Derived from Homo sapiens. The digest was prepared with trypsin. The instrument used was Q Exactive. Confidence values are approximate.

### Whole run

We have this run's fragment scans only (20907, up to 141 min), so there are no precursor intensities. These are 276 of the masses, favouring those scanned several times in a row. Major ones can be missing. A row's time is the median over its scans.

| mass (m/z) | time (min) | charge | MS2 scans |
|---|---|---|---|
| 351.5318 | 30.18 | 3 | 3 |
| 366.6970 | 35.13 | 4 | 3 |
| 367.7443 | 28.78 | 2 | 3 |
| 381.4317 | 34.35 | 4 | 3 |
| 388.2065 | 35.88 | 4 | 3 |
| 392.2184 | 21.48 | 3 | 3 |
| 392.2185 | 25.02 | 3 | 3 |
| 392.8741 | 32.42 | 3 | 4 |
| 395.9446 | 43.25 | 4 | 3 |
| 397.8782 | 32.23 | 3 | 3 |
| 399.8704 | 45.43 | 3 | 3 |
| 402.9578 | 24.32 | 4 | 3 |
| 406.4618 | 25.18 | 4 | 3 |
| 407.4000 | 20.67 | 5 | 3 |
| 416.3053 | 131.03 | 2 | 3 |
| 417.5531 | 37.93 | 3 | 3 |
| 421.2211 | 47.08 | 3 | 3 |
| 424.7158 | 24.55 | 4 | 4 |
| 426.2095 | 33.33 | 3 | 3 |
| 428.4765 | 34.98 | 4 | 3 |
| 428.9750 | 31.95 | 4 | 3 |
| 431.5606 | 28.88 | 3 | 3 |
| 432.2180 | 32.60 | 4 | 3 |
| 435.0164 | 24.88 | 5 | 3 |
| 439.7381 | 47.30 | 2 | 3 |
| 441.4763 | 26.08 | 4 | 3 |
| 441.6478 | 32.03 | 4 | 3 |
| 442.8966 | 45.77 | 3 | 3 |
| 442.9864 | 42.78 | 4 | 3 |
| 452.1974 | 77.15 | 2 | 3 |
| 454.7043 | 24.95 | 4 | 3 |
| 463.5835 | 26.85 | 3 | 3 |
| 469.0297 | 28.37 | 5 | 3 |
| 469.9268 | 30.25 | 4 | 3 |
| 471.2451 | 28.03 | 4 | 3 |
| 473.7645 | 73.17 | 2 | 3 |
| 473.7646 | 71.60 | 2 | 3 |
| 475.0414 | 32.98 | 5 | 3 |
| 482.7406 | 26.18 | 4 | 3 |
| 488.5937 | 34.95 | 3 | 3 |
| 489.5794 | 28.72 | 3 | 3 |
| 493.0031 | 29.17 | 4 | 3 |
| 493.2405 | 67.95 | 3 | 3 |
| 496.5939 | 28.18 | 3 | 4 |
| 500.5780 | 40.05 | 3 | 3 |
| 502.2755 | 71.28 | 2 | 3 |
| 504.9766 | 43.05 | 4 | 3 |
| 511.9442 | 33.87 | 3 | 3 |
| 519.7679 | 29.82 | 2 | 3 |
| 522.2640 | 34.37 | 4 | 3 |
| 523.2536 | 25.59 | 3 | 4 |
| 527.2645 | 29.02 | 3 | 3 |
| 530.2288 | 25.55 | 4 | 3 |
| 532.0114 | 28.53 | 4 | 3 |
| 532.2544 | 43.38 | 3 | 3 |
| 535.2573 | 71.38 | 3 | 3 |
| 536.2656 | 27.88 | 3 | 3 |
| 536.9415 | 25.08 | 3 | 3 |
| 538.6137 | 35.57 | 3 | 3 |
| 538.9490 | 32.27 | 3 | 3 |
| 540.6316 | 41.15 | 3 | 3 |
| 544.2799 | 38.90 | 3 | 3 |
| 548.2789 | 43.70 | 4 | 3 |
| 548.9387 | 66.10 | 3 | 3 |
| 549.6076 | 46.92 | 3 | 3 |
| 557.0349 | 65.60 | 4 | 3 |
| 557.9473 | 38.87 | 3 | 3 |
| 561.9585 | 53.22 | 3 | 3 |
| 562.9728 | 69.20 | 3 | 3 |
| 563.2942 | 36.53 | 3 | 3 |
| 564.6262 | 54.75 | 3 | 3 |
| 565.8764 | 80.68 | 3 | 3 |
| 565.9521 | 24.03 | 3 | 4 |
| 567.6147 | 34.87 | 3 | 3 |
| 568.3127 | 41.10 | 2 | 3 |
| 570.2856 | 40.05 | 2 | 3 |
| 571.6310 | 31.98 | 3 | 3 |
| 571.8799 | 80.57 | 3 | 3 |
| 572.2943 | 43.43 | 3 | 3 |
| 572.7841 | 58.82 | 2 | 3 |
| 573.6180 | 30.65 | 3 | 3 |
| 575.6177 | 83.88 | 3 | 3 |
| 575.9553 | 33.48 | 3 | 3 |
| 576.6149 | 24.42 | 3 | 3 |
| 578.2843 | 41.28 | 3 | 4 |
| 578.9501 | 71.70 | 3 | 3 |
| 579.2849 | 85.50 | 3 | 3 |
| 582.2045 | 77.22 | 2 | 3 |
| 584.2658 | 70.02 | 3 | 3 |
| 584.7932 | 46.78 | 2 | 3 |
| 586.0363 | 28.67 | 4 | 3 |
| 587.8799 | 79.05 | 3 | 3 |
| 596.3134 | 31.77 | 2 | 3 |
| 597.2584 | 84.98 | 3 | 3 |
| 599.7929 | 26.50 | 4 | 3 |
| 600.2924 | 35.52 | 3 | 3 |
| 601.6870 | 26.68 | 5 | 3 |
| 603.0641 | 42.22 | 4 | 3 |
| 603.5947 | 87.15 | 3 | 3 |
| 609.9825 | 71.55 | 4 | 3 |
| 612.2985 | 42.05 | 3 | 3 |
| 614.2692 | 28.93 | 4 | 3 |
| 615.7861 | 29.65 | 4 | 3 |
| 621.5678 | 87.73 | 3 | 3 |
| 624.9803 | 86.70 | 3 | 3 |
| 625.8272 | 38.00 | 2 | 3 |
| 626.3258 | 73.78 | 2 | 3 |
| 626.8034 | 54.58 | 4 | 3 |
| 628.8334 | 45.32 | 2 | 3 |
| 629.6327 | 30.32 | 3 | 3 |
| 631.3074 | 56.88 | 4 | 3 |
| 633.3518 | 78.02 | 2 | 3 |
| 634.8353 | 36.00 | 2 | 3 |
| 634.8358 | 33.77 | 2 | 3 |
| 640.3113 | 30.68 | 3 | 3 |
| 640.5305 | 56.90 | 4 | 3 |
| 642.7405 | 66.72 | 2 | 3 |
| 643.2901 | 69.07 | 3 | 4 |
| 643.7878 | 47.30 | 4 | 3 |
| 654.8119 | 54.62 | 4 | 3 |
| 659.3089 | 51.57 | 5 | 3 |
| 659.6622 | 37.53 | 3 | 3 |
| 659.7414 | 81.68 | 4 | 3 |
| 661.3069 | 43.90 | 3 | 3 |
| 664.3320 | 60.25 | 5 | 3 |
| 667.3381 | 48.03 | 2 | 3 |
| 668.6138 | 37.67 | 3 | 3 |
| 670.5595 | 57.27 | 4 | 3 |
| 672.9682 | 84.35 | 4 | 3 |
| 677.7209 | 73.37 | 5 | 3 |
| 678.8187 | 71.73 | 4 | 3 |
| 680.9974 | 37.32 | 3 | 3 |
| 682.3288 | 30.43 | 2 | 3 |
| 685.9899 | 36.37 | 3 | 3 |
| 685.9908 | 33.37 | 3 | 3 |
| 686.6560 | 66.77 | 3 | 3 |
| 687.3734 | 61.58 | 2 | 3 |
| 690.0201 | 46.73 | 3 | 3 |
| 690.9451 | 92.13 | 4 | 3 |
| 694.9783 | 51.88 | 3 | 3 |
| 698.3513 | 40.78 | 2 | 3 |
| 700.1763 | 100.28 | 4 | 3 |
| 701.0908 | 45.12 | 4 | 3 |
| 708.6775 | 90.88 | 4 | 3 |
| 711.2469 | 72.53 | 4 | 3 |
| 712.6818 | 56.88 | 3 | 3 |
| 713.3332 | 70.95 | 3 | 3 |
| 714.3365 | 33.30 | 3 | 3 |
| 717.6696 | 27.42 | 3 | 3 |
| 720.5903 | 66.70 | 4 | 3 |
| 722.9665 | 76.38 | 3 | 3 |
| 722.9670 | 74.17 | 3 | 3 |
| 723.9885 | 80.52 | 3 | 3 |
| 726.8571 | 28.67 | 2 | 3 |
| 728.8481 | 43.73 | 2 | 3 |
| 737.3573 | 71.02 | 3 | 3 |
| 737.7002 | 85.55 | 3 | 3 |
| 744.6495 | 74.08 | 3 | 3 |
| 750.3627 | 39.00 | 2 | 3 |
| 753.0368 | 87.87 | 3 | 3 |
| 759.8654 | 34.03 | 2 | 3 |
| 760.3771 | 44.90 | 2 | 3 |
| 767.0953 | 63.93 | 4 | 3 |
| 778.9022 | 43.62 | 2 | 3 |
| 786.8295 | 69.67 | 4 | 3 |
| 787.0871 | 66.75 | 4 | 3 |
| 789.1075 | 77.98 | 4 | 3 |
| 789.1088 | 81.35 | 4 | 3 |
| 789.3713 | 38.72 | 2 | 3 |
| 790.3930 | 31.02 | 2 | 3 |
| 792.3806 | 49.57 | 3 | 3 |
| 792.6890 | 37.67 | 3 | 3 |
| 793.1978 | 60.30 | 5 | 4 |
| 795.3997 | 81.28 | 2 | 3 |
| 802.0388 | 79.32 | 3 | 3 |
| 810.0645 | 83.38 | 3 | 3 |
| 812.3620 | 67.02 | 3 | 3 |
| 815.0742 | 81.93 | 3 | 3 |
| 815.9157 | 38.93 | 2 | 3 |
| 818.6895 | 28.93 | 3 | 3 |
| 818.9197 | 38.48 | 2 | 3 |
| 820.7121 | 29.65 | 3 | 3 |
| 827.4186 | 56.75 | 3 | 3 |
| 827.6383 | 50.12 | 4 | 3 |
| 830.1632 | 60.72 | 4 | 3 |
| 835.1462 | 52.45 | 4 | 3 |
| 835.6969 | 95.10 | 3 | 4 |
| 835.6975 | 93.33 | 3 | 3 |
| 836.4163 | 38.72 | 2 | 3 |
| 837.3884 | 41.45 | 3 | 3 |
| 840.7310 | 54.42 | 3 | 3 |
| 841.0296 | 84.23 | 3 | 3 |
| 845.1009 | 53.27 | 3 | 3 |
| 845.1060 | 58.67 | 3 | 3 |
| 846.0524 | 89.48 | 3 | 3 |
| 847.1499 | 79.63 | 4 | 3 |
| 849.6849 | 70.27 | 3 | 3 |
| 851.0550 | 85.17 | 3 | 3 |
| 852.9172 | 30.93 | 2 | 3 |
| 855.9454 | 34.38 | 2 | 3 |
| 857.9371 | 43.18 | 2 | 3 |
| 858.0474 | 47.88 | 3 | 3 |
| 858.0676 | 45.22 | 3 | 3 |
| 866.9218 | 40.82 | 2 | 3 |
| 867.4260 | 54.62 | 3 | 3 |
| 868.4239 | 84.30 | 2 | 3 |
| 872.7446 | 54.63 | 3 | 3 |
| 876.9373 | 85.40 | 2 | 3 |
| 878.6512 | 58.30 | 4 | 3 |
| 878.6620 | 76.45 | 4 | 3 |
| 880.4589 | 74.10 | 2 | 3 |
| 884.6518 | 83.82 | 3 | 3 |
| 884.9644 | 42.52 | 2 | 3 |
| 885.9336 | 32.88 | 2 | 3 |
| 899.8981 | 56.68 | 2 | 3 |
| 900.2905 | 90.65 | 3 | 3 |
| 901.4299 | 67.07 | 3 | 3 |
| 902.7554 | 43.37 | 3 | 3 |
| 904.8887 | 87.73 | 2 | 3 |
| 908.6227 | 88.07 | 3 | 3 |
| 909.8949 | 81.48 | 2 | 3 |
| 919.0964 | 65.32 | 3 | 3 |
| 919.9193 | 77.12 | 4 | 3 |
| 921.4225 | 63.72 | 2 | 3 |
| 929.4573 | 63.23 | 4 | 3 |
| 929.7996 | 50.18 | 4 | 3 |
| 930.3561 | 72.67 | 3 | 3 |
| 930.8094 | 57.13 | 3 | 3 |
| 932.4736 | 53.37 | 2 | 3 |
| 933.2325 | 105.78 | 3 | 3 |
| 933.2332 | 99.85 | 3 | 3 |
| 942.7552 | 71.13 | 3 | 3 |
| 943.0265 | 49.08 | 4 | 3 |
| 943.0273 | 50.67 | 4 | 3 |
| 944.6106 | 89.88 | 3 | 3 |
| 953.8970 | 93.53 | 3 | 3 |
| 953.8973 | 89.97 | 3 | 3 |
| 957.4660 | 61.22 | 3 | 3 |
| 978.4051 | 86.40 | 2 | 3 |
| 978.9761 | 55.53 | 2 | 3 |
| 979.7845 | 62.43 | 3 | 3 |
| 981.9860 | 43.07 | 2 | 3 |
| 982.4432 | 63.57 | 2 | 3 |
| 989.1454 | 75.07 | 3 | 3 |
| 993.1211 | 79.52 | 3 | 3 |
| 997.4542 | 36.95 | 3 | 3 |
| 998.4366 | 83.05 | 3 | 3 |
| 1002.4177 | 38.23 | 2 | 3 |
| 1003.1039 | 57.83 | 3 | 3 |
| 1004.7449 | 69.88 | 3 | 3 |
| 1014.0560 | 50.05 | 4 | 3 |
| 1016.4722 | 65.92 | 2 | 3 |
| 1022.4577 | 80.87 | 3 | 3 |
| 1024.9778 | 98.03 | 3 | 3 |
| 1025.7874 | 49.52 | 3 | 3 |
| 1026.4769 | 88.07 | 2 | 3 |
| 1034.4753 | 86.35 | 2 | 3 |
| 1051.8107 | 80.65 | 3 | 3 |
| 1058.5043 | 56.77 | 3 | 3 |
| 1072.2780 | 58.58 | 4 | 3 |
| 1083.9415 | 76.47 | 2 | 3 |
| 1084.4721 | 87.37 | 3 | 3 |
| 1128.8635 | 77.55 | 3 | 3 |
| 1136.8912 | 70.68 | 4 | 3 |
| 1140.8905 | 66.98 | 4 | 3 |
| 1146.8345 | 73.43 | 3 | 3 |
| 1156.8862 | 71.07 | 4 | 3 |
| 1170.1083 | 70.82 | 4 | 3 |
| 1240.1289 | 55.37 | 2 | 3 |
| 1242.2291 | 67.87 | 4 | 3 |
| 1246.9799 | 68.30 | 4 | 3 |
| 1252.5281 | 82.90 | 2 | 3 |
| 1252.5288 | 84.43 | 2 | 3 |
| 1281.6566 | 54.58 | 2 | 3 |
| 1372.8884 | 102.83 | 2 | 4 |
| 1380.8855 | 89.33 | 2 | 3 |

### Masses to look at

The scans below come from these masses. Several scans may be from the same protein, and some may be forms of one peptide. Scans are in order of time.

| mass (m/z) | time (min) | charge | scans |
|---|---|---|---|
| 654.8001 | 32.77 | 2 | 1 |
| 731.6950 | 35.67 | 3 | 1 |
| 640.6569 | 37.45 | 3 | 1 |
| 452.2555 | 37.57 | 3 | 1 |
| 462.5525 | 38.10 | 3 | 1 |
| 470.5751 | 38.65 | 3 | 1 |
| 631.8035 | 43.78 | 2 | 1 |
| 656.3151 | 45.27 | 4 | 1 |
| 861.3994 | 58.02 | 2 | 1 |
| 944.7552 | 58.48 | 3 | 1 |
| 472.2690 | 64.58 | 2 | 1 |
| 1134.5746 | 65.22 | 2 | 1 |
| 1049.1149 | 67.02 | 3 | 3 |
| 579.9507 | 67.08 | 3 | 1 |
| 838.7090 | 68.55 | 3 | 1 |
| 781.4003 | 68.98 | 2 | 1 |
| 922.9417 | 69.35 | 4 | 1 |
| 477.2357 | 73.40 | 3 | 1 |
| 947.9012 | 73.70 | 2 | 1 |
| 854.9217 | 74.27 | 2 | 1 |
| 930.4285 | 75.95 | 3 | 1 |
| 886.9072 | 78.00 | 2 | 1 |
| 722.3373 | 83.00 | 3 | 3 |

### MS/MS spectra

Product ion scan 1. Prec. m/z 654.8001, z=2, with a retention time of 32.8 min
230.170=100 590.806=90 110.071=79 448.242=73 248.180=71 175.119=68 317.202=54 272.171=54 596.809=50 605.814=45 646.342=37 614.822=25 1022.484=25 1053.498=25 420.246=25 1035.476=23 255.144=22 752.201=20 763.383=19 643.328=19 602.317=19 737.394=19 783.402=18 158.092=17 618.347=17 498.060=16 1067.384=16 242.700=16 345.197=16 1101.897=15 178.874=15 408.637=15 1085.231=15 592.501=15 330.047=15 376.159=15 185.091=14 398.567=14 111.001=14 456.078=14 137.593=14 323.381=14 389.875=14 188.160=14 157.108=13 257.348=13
Interpretation: (tmt)-SMPTHSS(ph)PR
Reliability: 90%
Also possible: (tmt)-SMPTHS(ph)SPR (prob. 5%)
Too few site-determining ions to place the modification firmly.
Fragment annotation (best match):
230.170  intact tag
110.071  Imm-H
448.242  b2
175.119  y1
317.202  b1
272.171  y2
605.814  prec-H3PO4++
646.342  b4
420.246  a2
255.144  y2-NH3
763.383  y7-H3PO4
783.402  b5
158.092  y1-NH3
618.347  a4
157.108  y1-H2O

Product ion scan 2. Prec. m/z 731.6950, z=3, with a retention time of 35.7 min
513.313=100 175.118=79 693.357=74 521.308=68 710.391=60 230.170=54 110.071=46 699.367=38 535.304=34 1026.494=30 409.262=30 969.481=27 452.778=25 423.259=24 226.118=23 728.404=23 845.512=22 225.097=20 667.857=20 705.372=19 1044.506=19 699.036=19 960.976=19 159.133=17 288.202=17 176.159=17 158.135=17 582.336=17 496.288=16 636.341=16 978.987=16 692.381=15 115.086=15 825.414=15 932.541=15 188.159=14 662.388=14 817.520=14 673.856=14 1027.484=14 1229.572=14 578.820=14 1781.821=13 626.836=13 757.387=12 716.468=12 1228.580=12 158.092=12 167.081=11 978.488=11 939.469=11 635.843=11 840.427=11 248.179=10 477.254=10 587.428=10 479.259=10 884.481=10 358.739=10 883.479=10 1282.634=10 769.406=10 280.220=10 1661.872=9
Interpretation: (tmt)-K(tmt)EESHSNDQS(ph)PQIR
Reliability: 99%
Fragment annotation:
513.313  y4
175.118  y1
693.357  b8++
710.391  y6-H3PO4
230.170  intact tag
110.071  Imm-H
699.367  prec-H3PO4+++ isotope
535.304  b5++
1026.494  y9-H3PO4
423.259  b3++
226.118  int PQ
845.512  b3
225.097  int SH
699.036  prec-H3PO4+++
288.202  y2
582.336  y5-H3PO4
496.288  y4-NH3
636.341  b7++ isotope
825.414  y7-H3PO4
932.541  b4
817.520  a3
578.820  b6++
626.836  b7-H2O++
757.387  b9++
716.468  b2
158.092  y1-NH3
939.469  y8-H3PO4
635.843  b7++
840.427  b11-H3PO4++
587.428  b1
358.739  b2++

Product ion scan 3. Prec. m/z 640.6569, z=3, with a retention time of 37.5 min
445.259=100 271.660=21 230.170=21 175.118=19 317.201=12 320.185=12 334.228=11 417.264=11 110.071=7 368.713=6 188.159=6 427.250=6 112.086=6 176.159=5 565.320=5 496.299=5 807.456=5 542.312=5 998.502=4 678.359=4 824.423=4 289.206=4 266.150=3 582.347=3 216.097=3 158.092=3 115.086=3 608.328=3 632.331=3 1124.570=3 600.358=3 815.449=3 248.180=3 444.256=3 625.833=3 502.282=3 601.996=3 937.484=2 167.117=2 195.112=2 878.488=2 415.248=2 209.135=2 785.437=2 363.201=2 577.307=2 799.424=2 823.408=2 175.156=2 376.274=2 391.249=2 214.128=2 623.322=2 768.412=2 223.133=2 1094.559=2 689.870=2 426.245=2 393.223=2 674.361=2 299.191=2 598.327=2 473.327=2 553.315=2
Interpretation: (tmt)-SQPPPAAESQSS(ph)LRR
Reliability: 50%
Also possible: (tmt)-SQPPPAAESQS(ph)SLRR (prob. 45%)
Too few site-determining ions to place the modification firmly.
Fragment annotation (best match):
445.259  b2
230.170  intact tag
175.118  y1
317.201  b1
417.264  a2
427.250  b2-H2O
112.086  Imm-R-NH3
807.456  b6
542.312  b3
289.206  a1
266.150  int PPA
216.097  int SQ
158.092  y1-NH3
600.358  y5-H3PO4
815.449  y7-H3PO4
167.117  int PP-CO
195.112  int PP
878.488  b7
363.201  int PPPA
1094.559  b9

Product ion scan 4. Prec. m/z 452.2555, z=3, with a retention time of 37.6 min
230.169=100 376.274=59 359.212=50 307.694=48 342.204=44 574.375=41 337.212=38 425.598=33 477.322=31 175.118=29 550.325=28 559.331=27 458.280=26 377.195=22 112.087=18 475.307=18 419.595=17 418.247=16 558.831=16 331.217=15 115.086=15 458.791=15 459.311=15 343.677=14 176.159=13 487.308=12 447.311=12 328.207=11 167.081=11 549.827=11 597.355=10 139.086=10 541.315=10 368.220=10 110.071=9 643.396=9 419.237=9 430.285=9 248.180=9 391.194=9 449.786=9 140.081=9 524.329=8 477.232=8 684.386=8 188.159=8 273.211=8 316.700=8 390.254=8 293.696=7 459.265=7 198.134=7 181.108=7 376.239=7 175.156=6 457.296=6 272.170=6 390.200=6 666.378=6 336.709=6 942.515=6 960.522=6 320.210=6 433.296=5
Interpretation: (tmt)-EVRS(ph)PTK(tmt)
Reliability: 99%
Fragment annotation:
230.169  intact tag
376.274  y1
359.212  b1
307.694  b3++
342.204  b4-H3PO4++
574.375  y3
477.322  y2
458.280  b2
112.087  Imm-R-NH3
419.595  prec-H3PO4+++
331.217  a1
459.311  y2-H2O
597.355  b3-NH3
643.396  y4-H3PO4
430.285  a2
391.194  b4++
449.786  y6-H3PO4++

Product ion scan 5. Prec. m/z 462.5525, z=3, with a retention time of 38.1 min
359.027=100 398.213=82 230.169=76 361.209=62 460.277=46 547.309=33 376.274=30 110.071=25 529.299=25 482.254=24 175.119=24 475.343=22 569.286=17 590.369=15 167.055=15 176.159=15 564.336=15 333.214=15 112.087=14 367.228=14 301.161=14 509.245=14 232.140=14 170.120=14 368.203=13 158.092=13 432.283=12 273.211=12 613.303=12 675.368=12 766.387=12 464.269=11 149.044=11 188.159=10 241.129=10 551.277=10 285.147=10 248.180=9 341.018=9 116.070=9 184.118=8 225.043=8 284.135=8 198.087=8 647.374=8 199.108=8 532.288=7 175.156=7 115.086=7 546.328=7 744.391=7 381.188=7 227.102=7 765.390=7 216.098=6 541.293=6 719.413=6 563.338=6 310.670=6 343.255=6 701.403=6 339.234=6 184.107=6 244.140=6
Interpretation: (tmt)-MVSQSQPGS(ph)R
Reliability: 99%
Fragment annotation:
398.213  y4-H3PO4
230.169  intact tag
361.209  b1
460.277  b2
547.309  b3
529.299  b3-H2O
175.119  y1
333.214  a1
112.087  Imm-R-NH3
301.161  y3-H3PO4
158.092  y1-NH3
432.283  a2
613.303  y6-H3PO4
675.368  b4
647.374  a4
744.391  b5-H2O
244.140  y2-H3PO4

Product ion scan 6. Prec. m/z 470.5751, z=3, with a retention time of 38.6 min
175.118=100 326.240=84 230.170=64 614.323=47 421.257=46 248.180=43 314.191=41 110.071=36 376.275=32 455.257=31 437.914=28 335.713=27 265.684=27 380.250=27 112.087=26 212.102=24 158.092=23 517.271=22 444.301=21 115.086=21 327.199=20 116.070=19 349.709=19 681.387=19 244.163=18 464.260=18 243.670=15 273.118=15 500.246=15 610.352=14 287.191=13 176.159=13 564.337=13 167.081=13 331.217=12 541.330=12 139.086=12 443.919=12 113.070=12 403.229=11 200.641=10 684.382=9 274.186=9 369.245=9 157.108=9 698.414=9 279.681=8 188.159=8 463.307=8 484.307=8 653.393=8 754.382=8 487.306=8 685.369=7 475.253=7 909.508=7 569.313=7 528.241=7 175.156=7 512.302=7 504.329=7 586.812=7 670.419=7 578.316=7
Interpretation: (tmt)-RTAS(ph)APNLDR
Reliability: 99%
Fragment annotation:
175.118  y1
230.170  intact tag
614.323  y5
314.191  b4-H3PO4++
455.257  b7-H3PO4++
437.914  prec-H3PO4+++
112.087  Imm-R-NH3
158.092  y1-NH3
517.271  y4
349.709  b5-H3PO4++
244.163  b2++
273.118  y2-NH3
500.246  y4-NH3
541.330  b3-NH3
403.229  y3
157.108  y1-H2O
698.414  b5-H3PO4
279.681  b3++
754.382  y7-H3PO4
909.508  b7-H3PO4
569.313  b9-H3PO4++

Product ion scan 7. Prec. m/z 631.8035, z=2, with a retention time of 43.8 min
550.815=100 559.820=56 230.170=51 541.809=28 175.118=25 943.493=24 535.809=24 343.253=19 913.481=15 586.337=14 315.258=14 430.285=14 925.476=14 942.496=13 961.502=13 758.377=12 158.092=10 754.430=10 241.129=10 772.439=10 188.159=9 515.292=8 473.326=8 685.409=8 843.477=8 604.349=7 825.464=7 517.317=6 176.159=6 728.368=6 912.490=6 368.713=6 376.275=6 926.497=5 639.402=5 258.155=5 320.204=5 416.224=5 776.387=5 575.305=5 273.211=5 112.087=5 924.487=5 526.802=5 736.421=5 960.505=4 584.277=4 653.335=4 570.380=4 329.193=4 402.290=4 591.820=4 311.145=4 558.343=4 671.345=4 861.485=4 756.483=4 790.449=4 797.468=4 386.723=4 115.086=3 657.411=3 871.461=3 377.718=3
Interpretation: (tmt)-LSSSVS(ph)AM(ox)R
Reliability: 80%
Also possible: (tmt)-LSSS(ph)VSAM(ox)R (prob. 15%)
Too few site-determining ions to place the modification firmly.
Fragment annotation (best match):
230.170  intact tag
175.118  y1
343.253  b1
586.337  b4-H2O
315.258  a1
430.285  b2
158.092  y1-NH3
772.439  b6-H3PO4
685.409  b5-H2O
843.477  b7-H3PO4
604.349  b4
517.317  b3
258.155  y2-CH4SO
112.087  Imm-R-NH3
329.193  y3-CH4SO
402.290  a2

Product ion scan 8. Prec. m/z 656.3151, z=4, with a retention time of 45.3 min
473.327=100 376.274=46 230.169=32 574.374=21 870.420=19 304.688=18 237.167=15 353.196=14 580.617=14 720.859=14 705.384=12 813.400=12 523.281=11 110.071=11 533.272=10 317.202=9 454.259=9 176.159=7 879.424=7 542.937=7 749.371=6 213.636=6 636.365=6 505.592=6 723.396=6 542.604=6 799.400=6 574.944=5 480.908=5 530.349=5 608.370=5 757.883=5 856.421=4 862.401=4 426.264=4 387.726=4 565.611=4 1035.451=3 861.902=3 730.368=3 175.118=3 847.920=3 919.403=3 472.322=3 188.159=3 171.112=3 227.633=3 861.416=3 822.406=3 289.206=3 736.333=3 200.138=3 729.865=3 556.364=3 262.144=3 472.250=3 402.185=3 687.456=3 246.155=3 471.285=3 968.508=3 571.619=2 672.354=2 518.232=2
Interpretation: (tmt)-SHS(ph)LSPTHREDGQNIT(ph)PK(tmt)
Reliability: 40%
Also possible: (tmt)-SHS(ph)LS(ph)PTHREDGQNITPK(tmt) (prob. 30%); (tmt)-SHS(ph)LSPT(ph)HREDGQNITPK(tmt) (prob. 20%); (tmt)-SHSLS(ph)PTHREDGQNIT(ph)PK(tmt) (prob. 5%)
Too few site-determining ions to place the modification firmly.
Fragment annotation (best match):
473.327  y2
376.274  y1
230.169  intact tag
237.167  y2++
523.281  b3-H3PO4
110.071  Imm-H
317.202  b1
454.259  b2
879.424  b14-H3PO4++
636.365  b4-H3PO4
723.396  b5-H3PO4
426.264  a2
730.368  b11-H3PO4++ isotope
919.403  b14-H2O++
227.633  b2++
822.406  b13-H3PO4++
289.206  a1
736.333  int PTHRED
729.865  b11-H3PO4++
556.364  y3-H3PO4
262.144  b3-H3PO4++
402.185  b5-H2O++
672.354  b10-H3PO4++

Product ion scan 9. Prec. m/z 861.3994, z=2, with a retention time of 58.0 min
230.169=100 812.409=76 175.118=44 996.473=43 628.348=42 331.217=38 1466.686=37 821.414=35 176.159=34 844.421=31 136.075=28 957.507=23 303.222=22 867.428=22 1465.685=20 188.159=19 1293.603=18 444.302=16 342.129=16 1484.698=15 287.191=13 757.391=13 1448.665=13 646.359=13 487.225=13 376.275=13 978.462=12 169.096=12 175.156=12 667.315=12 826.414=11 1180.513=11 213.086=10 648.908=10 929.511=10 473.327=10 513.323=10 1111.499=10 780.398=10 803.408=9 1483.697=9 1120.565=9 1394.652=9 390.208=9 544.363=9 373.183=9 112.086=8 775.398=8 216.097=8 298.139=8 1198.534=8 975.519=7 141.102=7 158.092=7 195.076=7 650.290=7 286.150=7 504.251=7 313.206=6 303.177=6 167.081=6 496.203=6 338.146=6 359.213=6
Interpretation: (tmt)-TLS(ph)DESIYNSQR
Reliability: 99%
Fragment annotation:
230.169  intact tag
812.409  prec-H3PO4++
175.118  y1
996.473  y8
628.348  b4-H3PO4
331.217  b1
844.421  b6-H3PO4
136.075  Imm-Y
957.507  b7-H3PO4
303.222  a1
867.428  y7
1293.603  y11-H3PO4
444.302  b2
757.391  b5-H3PO4
487.225  y4-NH3
978.462  y8-H2O
667.315  y5
1180.513  y10-H3PO4
513.323  b3-H3PO4
1111.499  y9
780.398  y6
1120.565  b8-H3PO4
390.208  y3
373.183  y3-NH3
112.086  Imm-R-NH3
216.097  int SQ
158.092  y1-NH3
650.290  y5-NH3
286.150  y2-NH3
504.251  y4
303.177  y2

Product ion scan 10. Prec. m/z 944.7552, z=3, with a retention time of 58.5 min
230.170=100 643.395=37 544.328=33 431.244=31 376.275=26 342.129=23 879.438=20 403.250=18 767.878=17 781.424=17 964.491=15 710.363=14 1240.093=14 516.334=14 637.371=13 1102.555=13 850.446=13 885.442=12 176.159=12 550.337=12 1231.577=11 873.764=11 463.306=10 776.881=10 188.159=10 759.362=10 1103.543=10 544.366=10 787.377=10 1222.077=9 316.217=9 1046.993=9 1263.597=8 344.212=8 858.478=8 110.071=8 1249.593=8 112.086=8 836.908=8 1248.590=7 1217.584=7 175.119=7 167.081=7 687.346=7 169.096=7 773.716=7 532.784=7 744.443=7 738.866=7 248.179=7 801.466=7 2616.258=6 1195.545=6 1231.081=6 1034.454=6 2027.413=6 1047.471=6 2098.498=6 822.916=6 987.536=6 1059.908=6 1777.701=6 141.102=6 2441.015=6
Interpretation: (tmt)-NSLVTGGEDDRMS(ph)VNS(ph)GSSSSK(tmt)
Reliability: 95%
Fragment annotation:
230.170  intact tag
643.395  b4
544.328  b3
431.244  b2
376.275  y1
403.250  a2
781.424  y6
964.491  y8-H3PO4
516.334  a3
637.371  y4
1102.555  b9
850.446  y7-H3PO4
550.337  y3
463.306  y2
787.377  b13-H3PO4++
316.217  a1
344.212  b1
858.478  b7
112.086  Imm-R-NH3
836.908  b14-H3PO4++
1217.584  b10
687.346  b11++
744.443  b5
801.466  b6
987.536  b8

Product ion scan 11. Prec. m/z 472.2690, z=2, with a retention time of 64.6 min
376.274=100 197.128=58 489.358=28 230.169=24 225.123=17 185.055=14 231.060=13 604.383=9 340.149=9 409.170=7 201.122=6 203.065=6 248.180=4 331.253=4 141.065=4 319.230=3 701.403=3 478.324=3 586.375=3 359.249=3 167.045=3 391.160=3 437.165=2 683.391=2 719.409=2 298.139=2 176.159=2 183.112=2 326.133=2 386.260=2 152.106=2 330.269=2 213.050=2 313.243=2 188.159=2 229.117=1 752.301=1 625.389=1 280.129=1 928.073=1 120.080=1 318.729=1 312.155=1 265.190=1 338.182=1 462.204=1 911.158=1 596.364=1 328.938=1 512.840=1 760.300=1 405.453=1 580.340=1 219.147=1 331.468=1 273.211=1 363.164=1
Interpretation: no reliable match

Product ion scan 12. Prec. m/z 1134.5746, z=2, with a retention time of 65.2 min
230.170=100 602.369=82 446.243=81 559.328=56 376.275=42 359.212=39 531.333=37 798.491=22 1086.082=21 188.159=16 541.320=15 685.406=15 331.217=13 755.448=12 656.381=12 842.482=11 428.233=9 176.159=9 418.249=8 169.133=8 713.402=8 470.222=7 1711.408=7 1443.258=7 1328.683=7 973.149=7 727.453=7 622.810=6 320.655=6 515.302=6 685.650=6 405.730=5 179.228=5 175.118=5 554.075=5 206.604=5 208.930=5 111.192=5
Interpretation: (tmt)-ESLPVSGEESQLT(ph)PEK(tmt)
Reliability: 99%
Fragment annotation:
230.170  intact tag
602.369  y3
446.243  b2
559.328  b3
376.275  y1
359.212  b1
531.333  a3
798.491  y5-H3PO4
541.320  b3-H2O
685.406  y4-H3PO4
331.217  a1
755.448  b5
656.381  b4
842.482  b6
428.233  b2-H2O
418.249  a2
470.222  int PVSGE
1328.683  y10-H3PO4
727.453  a5

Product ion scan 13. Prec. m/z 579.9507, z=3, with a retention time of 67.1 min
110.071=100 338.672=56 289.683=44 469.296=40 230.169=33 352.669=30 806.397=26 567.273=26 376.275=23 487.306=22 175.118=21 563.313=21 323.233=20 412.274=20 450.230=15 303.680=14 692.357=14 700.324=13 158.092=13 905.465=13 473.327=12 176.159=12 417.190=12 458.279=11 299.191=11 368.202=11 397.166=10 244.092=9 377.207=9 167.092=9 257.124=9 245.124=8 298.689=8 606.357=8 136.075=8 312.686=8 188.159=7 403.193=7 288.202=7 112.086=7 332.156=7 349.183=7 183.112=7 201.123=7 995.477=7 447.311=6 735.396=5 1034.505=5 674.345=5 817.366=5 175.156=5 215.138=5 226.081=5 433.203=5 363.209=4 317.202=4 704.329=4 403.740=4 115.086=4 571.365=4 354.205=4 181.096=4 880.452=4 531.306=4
Interpretation: (tmt)-S(ph)LGHEVNELTSSR
Reliability: 99%
Fragment annotation:
110.071  Imm-H
469.296  b3-H3PO4
230.169  intact tag
352.669  b4++
806.397  y7
567.273  b3
175.118  y1
563.313  y5
412.274  b2-H3PO4
450.230  y4
303.680  b4-H3PO4++
692.357  y6
158.092  y1-NH3
905.465  y8
417.190  b5++
368.202  b5-H3PO4++
397.166  b1
244.092  int NE
245.124  y2-NH3
606.357  b4-H3PO4
112.086  Imm-R-NH3
332.156  y3-NH3
349.183  y3
735.396  b5-H3PO4
1034.505  y9
674.345  y6-H2O
215.138  int LT
226.081  int NE-H2O
433.203  y4-NH3
704.329  b4

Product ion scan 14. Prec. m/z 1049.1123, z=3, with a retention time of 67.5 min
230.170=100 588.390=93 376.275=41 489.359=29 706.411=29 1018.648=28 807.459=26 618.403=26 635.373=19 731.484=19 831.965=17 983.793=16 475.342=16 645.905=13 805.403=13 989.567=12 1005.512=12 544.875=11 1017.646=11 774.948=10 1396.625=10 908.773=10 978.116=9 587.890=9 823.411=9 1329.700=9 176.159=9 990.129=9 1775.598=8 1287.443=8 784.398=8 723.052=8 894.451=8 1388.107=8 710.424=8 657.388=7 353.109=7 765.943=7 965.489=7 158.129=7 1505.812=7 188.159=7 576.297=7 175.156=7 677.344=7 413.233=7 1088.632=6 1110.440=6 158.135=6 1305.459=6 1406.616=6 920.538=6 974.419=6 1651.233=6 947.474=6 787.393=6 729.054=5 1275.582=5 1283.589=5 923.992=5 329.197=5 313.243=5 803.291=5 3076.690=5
Interpretation: (tmt)-GGSYTQAAS(ph)SDSAQGS(ph)DVS(ph)LTAC(cam)K(tmt)V
Reliability: 20%
Also possible: (tmt)-GGSYTQAAS(ph)SDS(ph)AQGSDVS(ph)LTAC(cam)K(tmt)V (prob. 15%); (tmt)-GGSYTQAAS(ph)S(ph)DSAQGSDVS(ph)LTAC(cam)K(tmt)V (prob. 15%); (tmt)-GGSYTQAASS(ph)DSAQGS(ph)DVS(ph)LTAC(cam)K(tmt)V (prob. 10%)
Too few site-determining ions to place the modification firmly.
Fragment annotation (best match):
230.170  intact tag
706.411  y4
807.459  y5
635.373  y3
475.342  y2
805.403  b6-H2O
989.567  y7-H3PO4
823.411  b6
894.451  b7
965.489  b8
576.297  b4-H2O
677.344  b5-H2O
413.233  b3-H2O
1088.632  y8-H3PO4
920.538  y6
947.474  b8-H2O

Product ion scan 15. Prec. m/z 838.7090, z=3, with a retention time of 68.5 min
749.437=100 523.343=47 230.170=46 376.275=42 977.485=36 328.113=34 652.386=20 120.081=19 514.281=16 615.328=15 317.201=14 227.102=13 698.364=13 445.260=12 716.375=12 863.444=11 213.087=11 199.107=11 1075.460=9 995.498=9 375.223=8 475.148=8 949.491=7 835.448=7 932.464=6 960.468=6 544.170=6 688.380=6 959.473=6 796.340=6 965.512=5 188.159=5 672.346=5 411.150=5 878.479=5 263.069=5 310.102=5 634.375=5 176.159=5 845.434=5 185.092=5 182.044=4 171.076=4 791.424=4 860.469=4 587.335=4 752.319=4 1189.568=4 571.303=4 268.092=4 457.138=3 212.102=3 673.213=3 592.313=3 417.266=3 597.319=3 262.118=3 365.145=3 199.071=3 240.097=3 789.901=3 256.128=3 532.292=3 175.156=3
Interpretation: (tmt)-SQST(ph)TFNPDDM(ox)SEPEFK(tmt)
Reliability: 55%
Also possible: (tmt)-SQSTT(ph)FNPDDM(ox)SEPEFK(tmt) (prob. 30%); (tmt)-SQS(ph)TTFNPDDM(ox)SEPEFK(tmt) (prob. 15%)
Too few site-determining ions to place the modification firmly.
Fragment annotation (best match):
749.437  y4
523.343  y2
230.170  intact tag
376.275  y1
977.485  b7-H3PO4
328.113  int PDD
652.386  y3
120.081  Imm-F
514.281  b3-H2O
615.328  b4-H3PO4
317.201  b1
227.102  int EP
445.260  b2
716.375  b5-H3PO4
863.444  b6-H3PO4
213.087  int PD
199.107  int EP-CO
1075.460  b7
375.223  y4++
475.148  int PDDM(ox)
796.340  b5-H2O
965.512  y6
878.479  y5
263.069  int DM(ox)
634.375  y3-H2O
185.092  int PD-CO
860.469  y5-H2O
1189.568  b9-H3PO4
212.102  int NP
417.266  a2
262.118  int FN
532.292  b3

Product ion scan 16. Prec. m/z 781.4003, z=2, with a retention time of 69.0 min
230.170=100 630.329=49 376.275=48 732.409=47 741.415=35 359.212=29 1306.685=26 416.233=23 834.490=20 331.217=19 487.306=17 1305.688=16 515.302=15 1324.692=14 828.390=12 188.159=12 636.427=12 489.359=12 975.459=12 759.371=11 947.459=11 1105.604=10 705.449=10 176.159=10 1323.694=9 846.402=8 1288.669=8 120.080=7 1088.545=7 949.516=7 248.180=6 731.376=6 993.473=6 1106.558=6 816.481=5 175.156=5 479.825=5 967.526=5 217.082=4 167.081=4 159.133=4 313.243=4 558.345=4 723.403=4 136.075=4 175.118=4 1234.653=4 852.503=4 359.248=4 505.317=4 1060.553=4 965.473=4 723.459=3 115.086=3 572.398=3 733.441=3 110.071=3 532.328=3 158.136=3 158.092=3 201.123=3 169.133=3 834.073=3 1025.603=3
Interpretation: (tmt)-EGVDES(ph)FIK(tmt)
Reliability: 99%
Fragment annotation:
230.170  intact tag
630.329  b4
376.275  y1
732.409  prec-H3PO4++
359.212  b1
416.233  b2
834.490  y5-H3PO4
331.217  a1
487.306  a3
515.302  b3
828.390  b6-H3PO4
636.427  y3
489.359  y2
975.459  b7-H3PO4
759.371  b5
1105.604  y8-H3PO4
705.449  y4-H3PO4
120.080  Imm-F
1088.545  b8-H3PO4
949.516  y6-H3PO4
731.376  a5
359.248  y1-NH3

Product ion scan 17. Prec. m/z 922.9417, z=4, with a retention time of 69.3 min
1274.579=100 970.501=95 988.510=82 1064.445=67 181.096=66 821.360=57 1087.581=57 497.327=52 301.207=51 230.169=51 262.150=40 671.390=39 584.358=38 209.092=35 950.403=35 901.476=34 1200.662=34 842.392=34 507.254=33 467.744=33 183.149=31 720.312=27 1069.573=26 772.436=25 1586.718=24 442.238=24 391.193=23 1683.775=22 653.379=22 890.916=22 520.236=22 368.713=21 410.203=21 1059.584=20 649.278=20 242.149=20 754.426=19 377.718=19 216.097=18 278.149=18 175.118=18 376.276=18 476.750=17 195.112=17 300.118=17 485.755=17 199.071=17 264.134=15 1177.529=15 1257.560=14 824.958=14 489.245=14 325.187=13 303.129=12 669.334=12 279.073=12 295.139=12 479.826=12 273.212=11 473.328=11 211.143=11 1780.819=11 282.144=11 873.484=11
Interpretation: (tmt)-APVSSTESVIQSNT(ph)PTPPPSQPLNETAEEESR
Reliability: 50%
Also possible: (tmt)-APVSSTESVIQSNTPT(ph)PPPSQPLNETAEEESR (prob. 25%); (tmt)-APVSSTESVIQS(ph)NTPTPPPSQPLNETAEEESR (prob. 20%)
Too few site-determining ions to place the modification firmly.
Fragment annotation (best match):
1274.579  y11
970.501  b8-H2O
988.510  b8
1064.445  y9
821.360  y7
1087.581  b9
497.327  b3
301.207  b1
230.169  intact tag
262.150  y2
671.390  b5
584.358  b4
950.403  y8
901.476  b7
1200.662  b10
842.392  y15++
507.254  int PPPSQ
183.149  int PL-CO
720.312  y6
1069.573  b9-H2O
772.436  b6
1586.718  y14
391.193  y3
1683.775  y15
653.379  b5-H2O
890.916  y16++
520.236  y4
410.203  int PPSQ
1059.584  a9
649.278  y5
242.149  int IQ
754.426  b6-H2O
216.097  int QS
175.118  y1
195.112  int PP
264.134  int PPS-H2O
1177.529  y10
1257.560  y11-NH3
325.187  int PLN
279.073  int T(ph)P
273.212  a1
211.143  int PL
1780.819  y16
282.144  int PPS
873.484  a7

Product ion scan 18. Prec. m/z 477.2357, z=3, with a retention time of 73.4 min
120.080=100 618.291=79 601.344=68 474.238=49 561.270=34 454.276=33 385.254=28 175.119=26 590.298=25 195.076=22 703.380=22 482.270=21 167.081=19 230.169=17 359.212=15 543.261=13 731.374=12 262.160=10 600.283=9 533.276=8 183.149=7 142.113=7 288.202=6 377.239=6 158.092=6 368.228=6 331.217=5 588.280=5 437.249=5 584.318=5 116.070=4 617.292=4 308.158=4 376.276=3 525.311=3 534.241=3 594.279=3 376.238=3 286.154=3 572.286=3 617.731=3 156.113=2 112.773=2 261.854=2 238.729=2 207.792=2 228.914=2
Interpretation: (tmt)-EDSGLFS(ph)PIR
Reliability: 99%
Fragment annotation:
120.080  Imm-F
618.291  b4
601.344  y5-H3PO4
474.238  b2
561.270  b3
454.276  y4-H3PO4
385.254  y3
175.119  y1
590.298  a4
703.380  a5
230.169  intact tag
359.212  b1
543.261  b3-H2O
731.374  b5
600.283  b4-H2O
533.276  a3
288.202  y2
158.092  y1-NH3
368.228  y3-NH3
331.217  a1
534.241  y4-H2O

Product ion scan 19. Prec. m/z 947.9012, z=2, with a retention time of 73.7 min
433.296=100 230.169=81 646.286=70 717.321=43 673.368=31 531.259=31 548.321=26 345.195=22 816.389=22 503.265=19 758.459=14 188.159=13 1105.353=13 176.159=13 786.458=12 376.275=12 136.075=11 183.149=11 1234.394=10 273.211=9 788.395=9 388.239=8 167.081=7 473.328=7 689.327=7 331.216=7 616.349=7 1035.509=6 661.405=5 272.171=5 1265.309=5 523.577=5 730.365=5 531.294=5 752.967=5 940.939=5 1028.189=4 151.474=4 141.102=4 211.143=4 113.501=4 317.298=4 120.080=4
Interpretation: (tmt)-DEENQEMS(ph)SC(cam)K(tmt)
Reliability: 25%
Also possible: (tmt)-DEENQEMSS(ph)C(cam)K(tmt) (prob. 15%)
Too few site-determining ions to place the modification firmly.
Fragment annotation (best match):
230.169  intact tag
717.321  b4
345.195  b1
376.275  y1
689.327  a4

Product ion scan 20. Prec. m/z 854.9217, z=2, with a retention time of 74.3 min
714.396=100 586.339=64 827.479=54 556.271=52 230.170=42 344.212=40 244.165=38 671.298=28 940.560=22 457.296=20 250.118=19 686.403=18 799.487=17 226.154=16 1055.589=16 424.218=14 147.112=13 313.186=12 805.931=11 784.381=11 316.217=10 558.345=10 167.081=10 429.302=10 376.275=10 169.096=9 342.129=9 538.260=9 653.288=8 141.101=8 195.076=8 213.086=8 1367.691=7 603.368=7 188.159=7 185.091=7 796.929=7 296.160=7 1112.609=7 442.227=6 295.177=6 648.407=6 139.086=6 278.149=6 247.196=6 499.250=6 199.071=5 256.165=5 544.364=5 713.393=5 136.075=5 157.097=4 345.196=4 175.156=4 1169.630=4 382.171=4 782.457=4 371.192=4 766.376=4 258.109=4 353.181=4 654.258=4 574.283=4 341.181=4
Interpretation: not identified

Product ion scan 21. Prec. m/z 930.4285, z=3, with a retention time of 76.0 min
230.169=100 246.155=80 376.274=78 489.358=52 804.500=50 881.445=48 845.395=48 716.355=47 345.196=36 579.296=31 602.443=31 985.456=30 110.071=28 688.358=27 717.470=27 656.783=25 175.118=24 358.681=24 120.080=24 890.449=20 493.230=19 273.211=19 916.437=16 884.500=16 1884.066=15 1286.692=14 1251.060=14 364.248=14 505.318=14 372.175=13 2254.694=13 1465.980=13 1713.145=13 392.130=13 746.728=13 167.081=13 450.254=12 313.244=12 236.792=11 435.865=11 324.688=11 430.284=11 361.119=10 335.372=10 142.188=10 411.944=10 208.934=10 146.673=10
Interpretation: (tmt)-YGEHEAS(ph)PDN(deam)GQNEFSDIIK(tmt)
Reliability: 85%
Fragment annotation:
230.169  intact tag
376.274  y1
489.358  y2
804.500  y5
845.395  b5
716.355  b4
579.296  b3
602.443  y3
985.456  b7-H3PO4
110.071  Imm-H
688.358  a4
717.470  y4
656.783  b10-H3PO4++
358.681  b4++
120.080  Imm-F
493.230  b7-H3PO4++
916.437  b6
450.254  b2

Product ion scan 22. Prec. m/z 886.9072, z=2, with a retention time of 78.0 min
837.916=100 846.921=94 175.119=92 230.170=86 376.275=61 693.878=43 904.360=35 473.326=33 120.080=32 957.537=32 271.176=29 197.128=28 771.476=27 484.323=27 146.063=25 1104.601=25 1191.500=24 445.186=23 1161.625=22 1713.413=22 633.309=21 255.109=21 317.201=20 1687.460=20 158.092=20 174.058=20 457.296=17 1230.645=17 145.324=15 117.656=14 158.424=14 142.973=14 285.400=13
Interpretation: (ac)-MDRS(ph)GFGEISSPVIR
Reliability: 99%
Fragment annotation:
837.916  prec-H3PO4++
175.119  y1
693.878  y13-H3PO4++
904.360  b8-H3PO4
120.080  Imm-F
957.537  y9
271.176  y2-NH3
197.128  int PV
771.476  y7
484.323  y4
146.063  a1
1104.601  y10
1191.500  b11-H3PO4
445.186  b3
1161.625  y11
158.092  y1-NH3
174.058  b1
1230.645  y12-H3PO4

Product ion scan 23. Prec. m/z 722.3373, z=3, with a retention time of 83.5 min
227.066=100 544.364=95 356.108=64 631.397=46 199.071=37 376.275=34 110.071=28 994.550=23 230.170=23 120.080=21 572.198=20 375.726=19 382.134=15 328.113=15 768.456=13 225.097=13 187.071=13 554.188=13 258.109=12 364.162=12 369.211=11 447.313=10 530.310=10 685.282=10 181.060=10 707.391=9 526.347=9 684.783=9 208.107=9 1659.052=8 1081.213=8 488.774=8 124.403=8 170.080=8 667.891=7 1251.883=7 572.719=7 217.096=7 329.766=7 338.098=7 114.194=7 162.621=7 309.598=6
Interpretation: (ac)-S(ph)DEFSLADALPEHSPAK(tmt)
Reliability: 98%
Fragment annotation:
227.066  b2-H3PO4
544.364  y3
356.108  b3-H3PO4
631.397  y4
376.275  y1
110.071  Imm-H
994.550  y7
230.170  intact tag
120.080  Imm-F
375.726  y5-H2O++
768.456  y5
225.097  int HS
187.071  int AD
258.109  int ADA
364.162  int PEH
447.313  y2
488.774  y7-H2O++

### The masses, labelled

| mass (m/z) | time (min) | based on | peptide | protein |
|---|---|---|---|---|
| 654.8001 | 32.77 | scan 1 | (tmt)-SMPTHSS(ph)PR (site uncertain) | CLASP2 |
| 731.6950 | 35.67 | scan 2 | (tmt)-K(tmt)EESHSNDQS(ph)PQIR | EML4 |
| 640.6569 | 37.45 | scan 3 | (tmt)-SQPPPAAESQSS(ph)LRR (site uncertain) | EPB41L2 |
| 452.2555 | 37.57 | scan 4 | (tmt)-EVRS(ph)PTK(tmt) | EPB41L2 |
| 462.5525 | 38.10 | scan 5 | (tmt)-MVSQSQPGS(ph)R | CLASP2 |
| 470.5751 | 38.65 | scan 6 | (tmt)-RTAS(ph)APNLDR | PPFIBP1 |
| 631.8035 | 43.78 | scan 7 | (tmt)-LSSSVS(ph)AM(ox)R (site uncertain) | CLASP2 |
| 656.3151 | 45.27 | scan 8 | (tmt)-SHS(ph)LSPTHREDGQNIT(ph)PK(tmt) (site uncertain) | CEP112 |
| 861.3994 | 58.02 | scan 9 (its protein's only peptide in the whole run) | (tmt)-TLS(ph)DESIYNSQR | SIPA1L1 (rests on one peptide) |
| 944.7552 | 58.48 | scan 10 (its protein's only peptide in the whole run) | (tmt)-NSLVTGGEDDRMS(ph)VNS(ph)GSSSSK(tmt) | STAG1 (rests on one peptide) |
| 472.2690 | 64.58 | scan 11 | unlabelled | - |
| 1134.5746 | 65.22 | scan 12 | (tmt)-ESLPVSGEESQLT(ph)PEK(tmt) | AKAP11 |
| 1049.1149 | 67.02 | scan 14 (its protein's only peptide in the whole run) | (tmt)-GGSYTQAAS(ph)SDSAQGS(ph)DVS(ph)LTAC(cam)K(tmt)V (only a guess) | HLA-A, if the peptide is right (rests on one peptide) |
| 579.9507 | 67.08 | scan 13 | (tmt)-S(ph)LGHEVNELTSSR | CCDC88A |
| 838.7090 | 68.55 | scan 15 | (tmt)-SQST(ph)TFNPDDM(ox)SEPEFK(tmt) (site uncertain) | PPFIBP1 (or a close relative) |
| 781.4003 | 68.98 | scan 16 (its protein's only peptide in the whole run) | (tmt)-EGVDES(ph)FIK(tmt) | HEATR1 (rests on one peptide) |
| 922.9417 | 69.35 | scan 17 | (tmt)-APVSSTESVIQSNT(ph)PTPPPSQPLNETAEEESR (site uncertain) | EML4 |
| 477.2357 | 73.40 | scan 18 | (tmt)-EDSGLFS(ph)PIR | AKAP11 |
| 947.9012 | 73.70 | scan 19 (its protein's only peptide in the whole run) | (tmt)-DEENQEMS(ph)SC(cam)K(tmt) (only a guess) | NBN, if the peptide is right (rests on one peptide) |
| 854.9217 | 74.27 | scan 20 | unlabelled | - |
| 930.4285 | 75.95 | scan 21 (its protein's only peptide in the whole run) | (tmt)-YGEHEAS(ph)PDN(deam)GQNEFSDIIK(tmt) | UTRN (rests on one peptide) |
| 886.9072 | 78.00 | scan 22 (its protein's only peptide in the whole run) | (ac)-MDRS(ph)GFGEISSPVIR | NUP107 (rests on one peptide) |
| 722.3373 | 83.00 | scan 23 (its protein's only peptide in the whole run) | (ac)-S(ph)DEFSLADALPEHSPAK(tmt) | MAPK1IP1L (rests on one peptide) |

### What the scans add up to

- Scans 1, 5 and 7: 3 peptides of CLIP-associating protein 2 (CLASP2, O75122). These scans cover residues 451-460, 582-590 and 1007-1015 of its 1294 residues.
- Scans 2 and 17: 2 peptides of Echinoderm microtubule-associated protein-like 4 (EML4, Q9HC35). These scans cover residues 129-142 and 884-915 of its 981 residues.
- Scans 3 and 4: 2 peptides of Band 4.1-like protein 2 (EPB41L2, O43491). These scans cover residues 47-61 and 595-601 of its 1005 residues.
- Scans 6 and 15: 2 peptides of Isoform 2 of Liprin-beta-1 (PPFIBP1, Q86W92-2). These scans cover residues 520-529 and 593-609 of its 1005 residues. 1 of the peptides could also come from a close relative.
- Scans 12 and 18: 2 peptides of A-kinase anchor protein 11 (AKAP11, Q9UKA4). These scans cover residues 442-451 and 969-984 of its 1901 residues.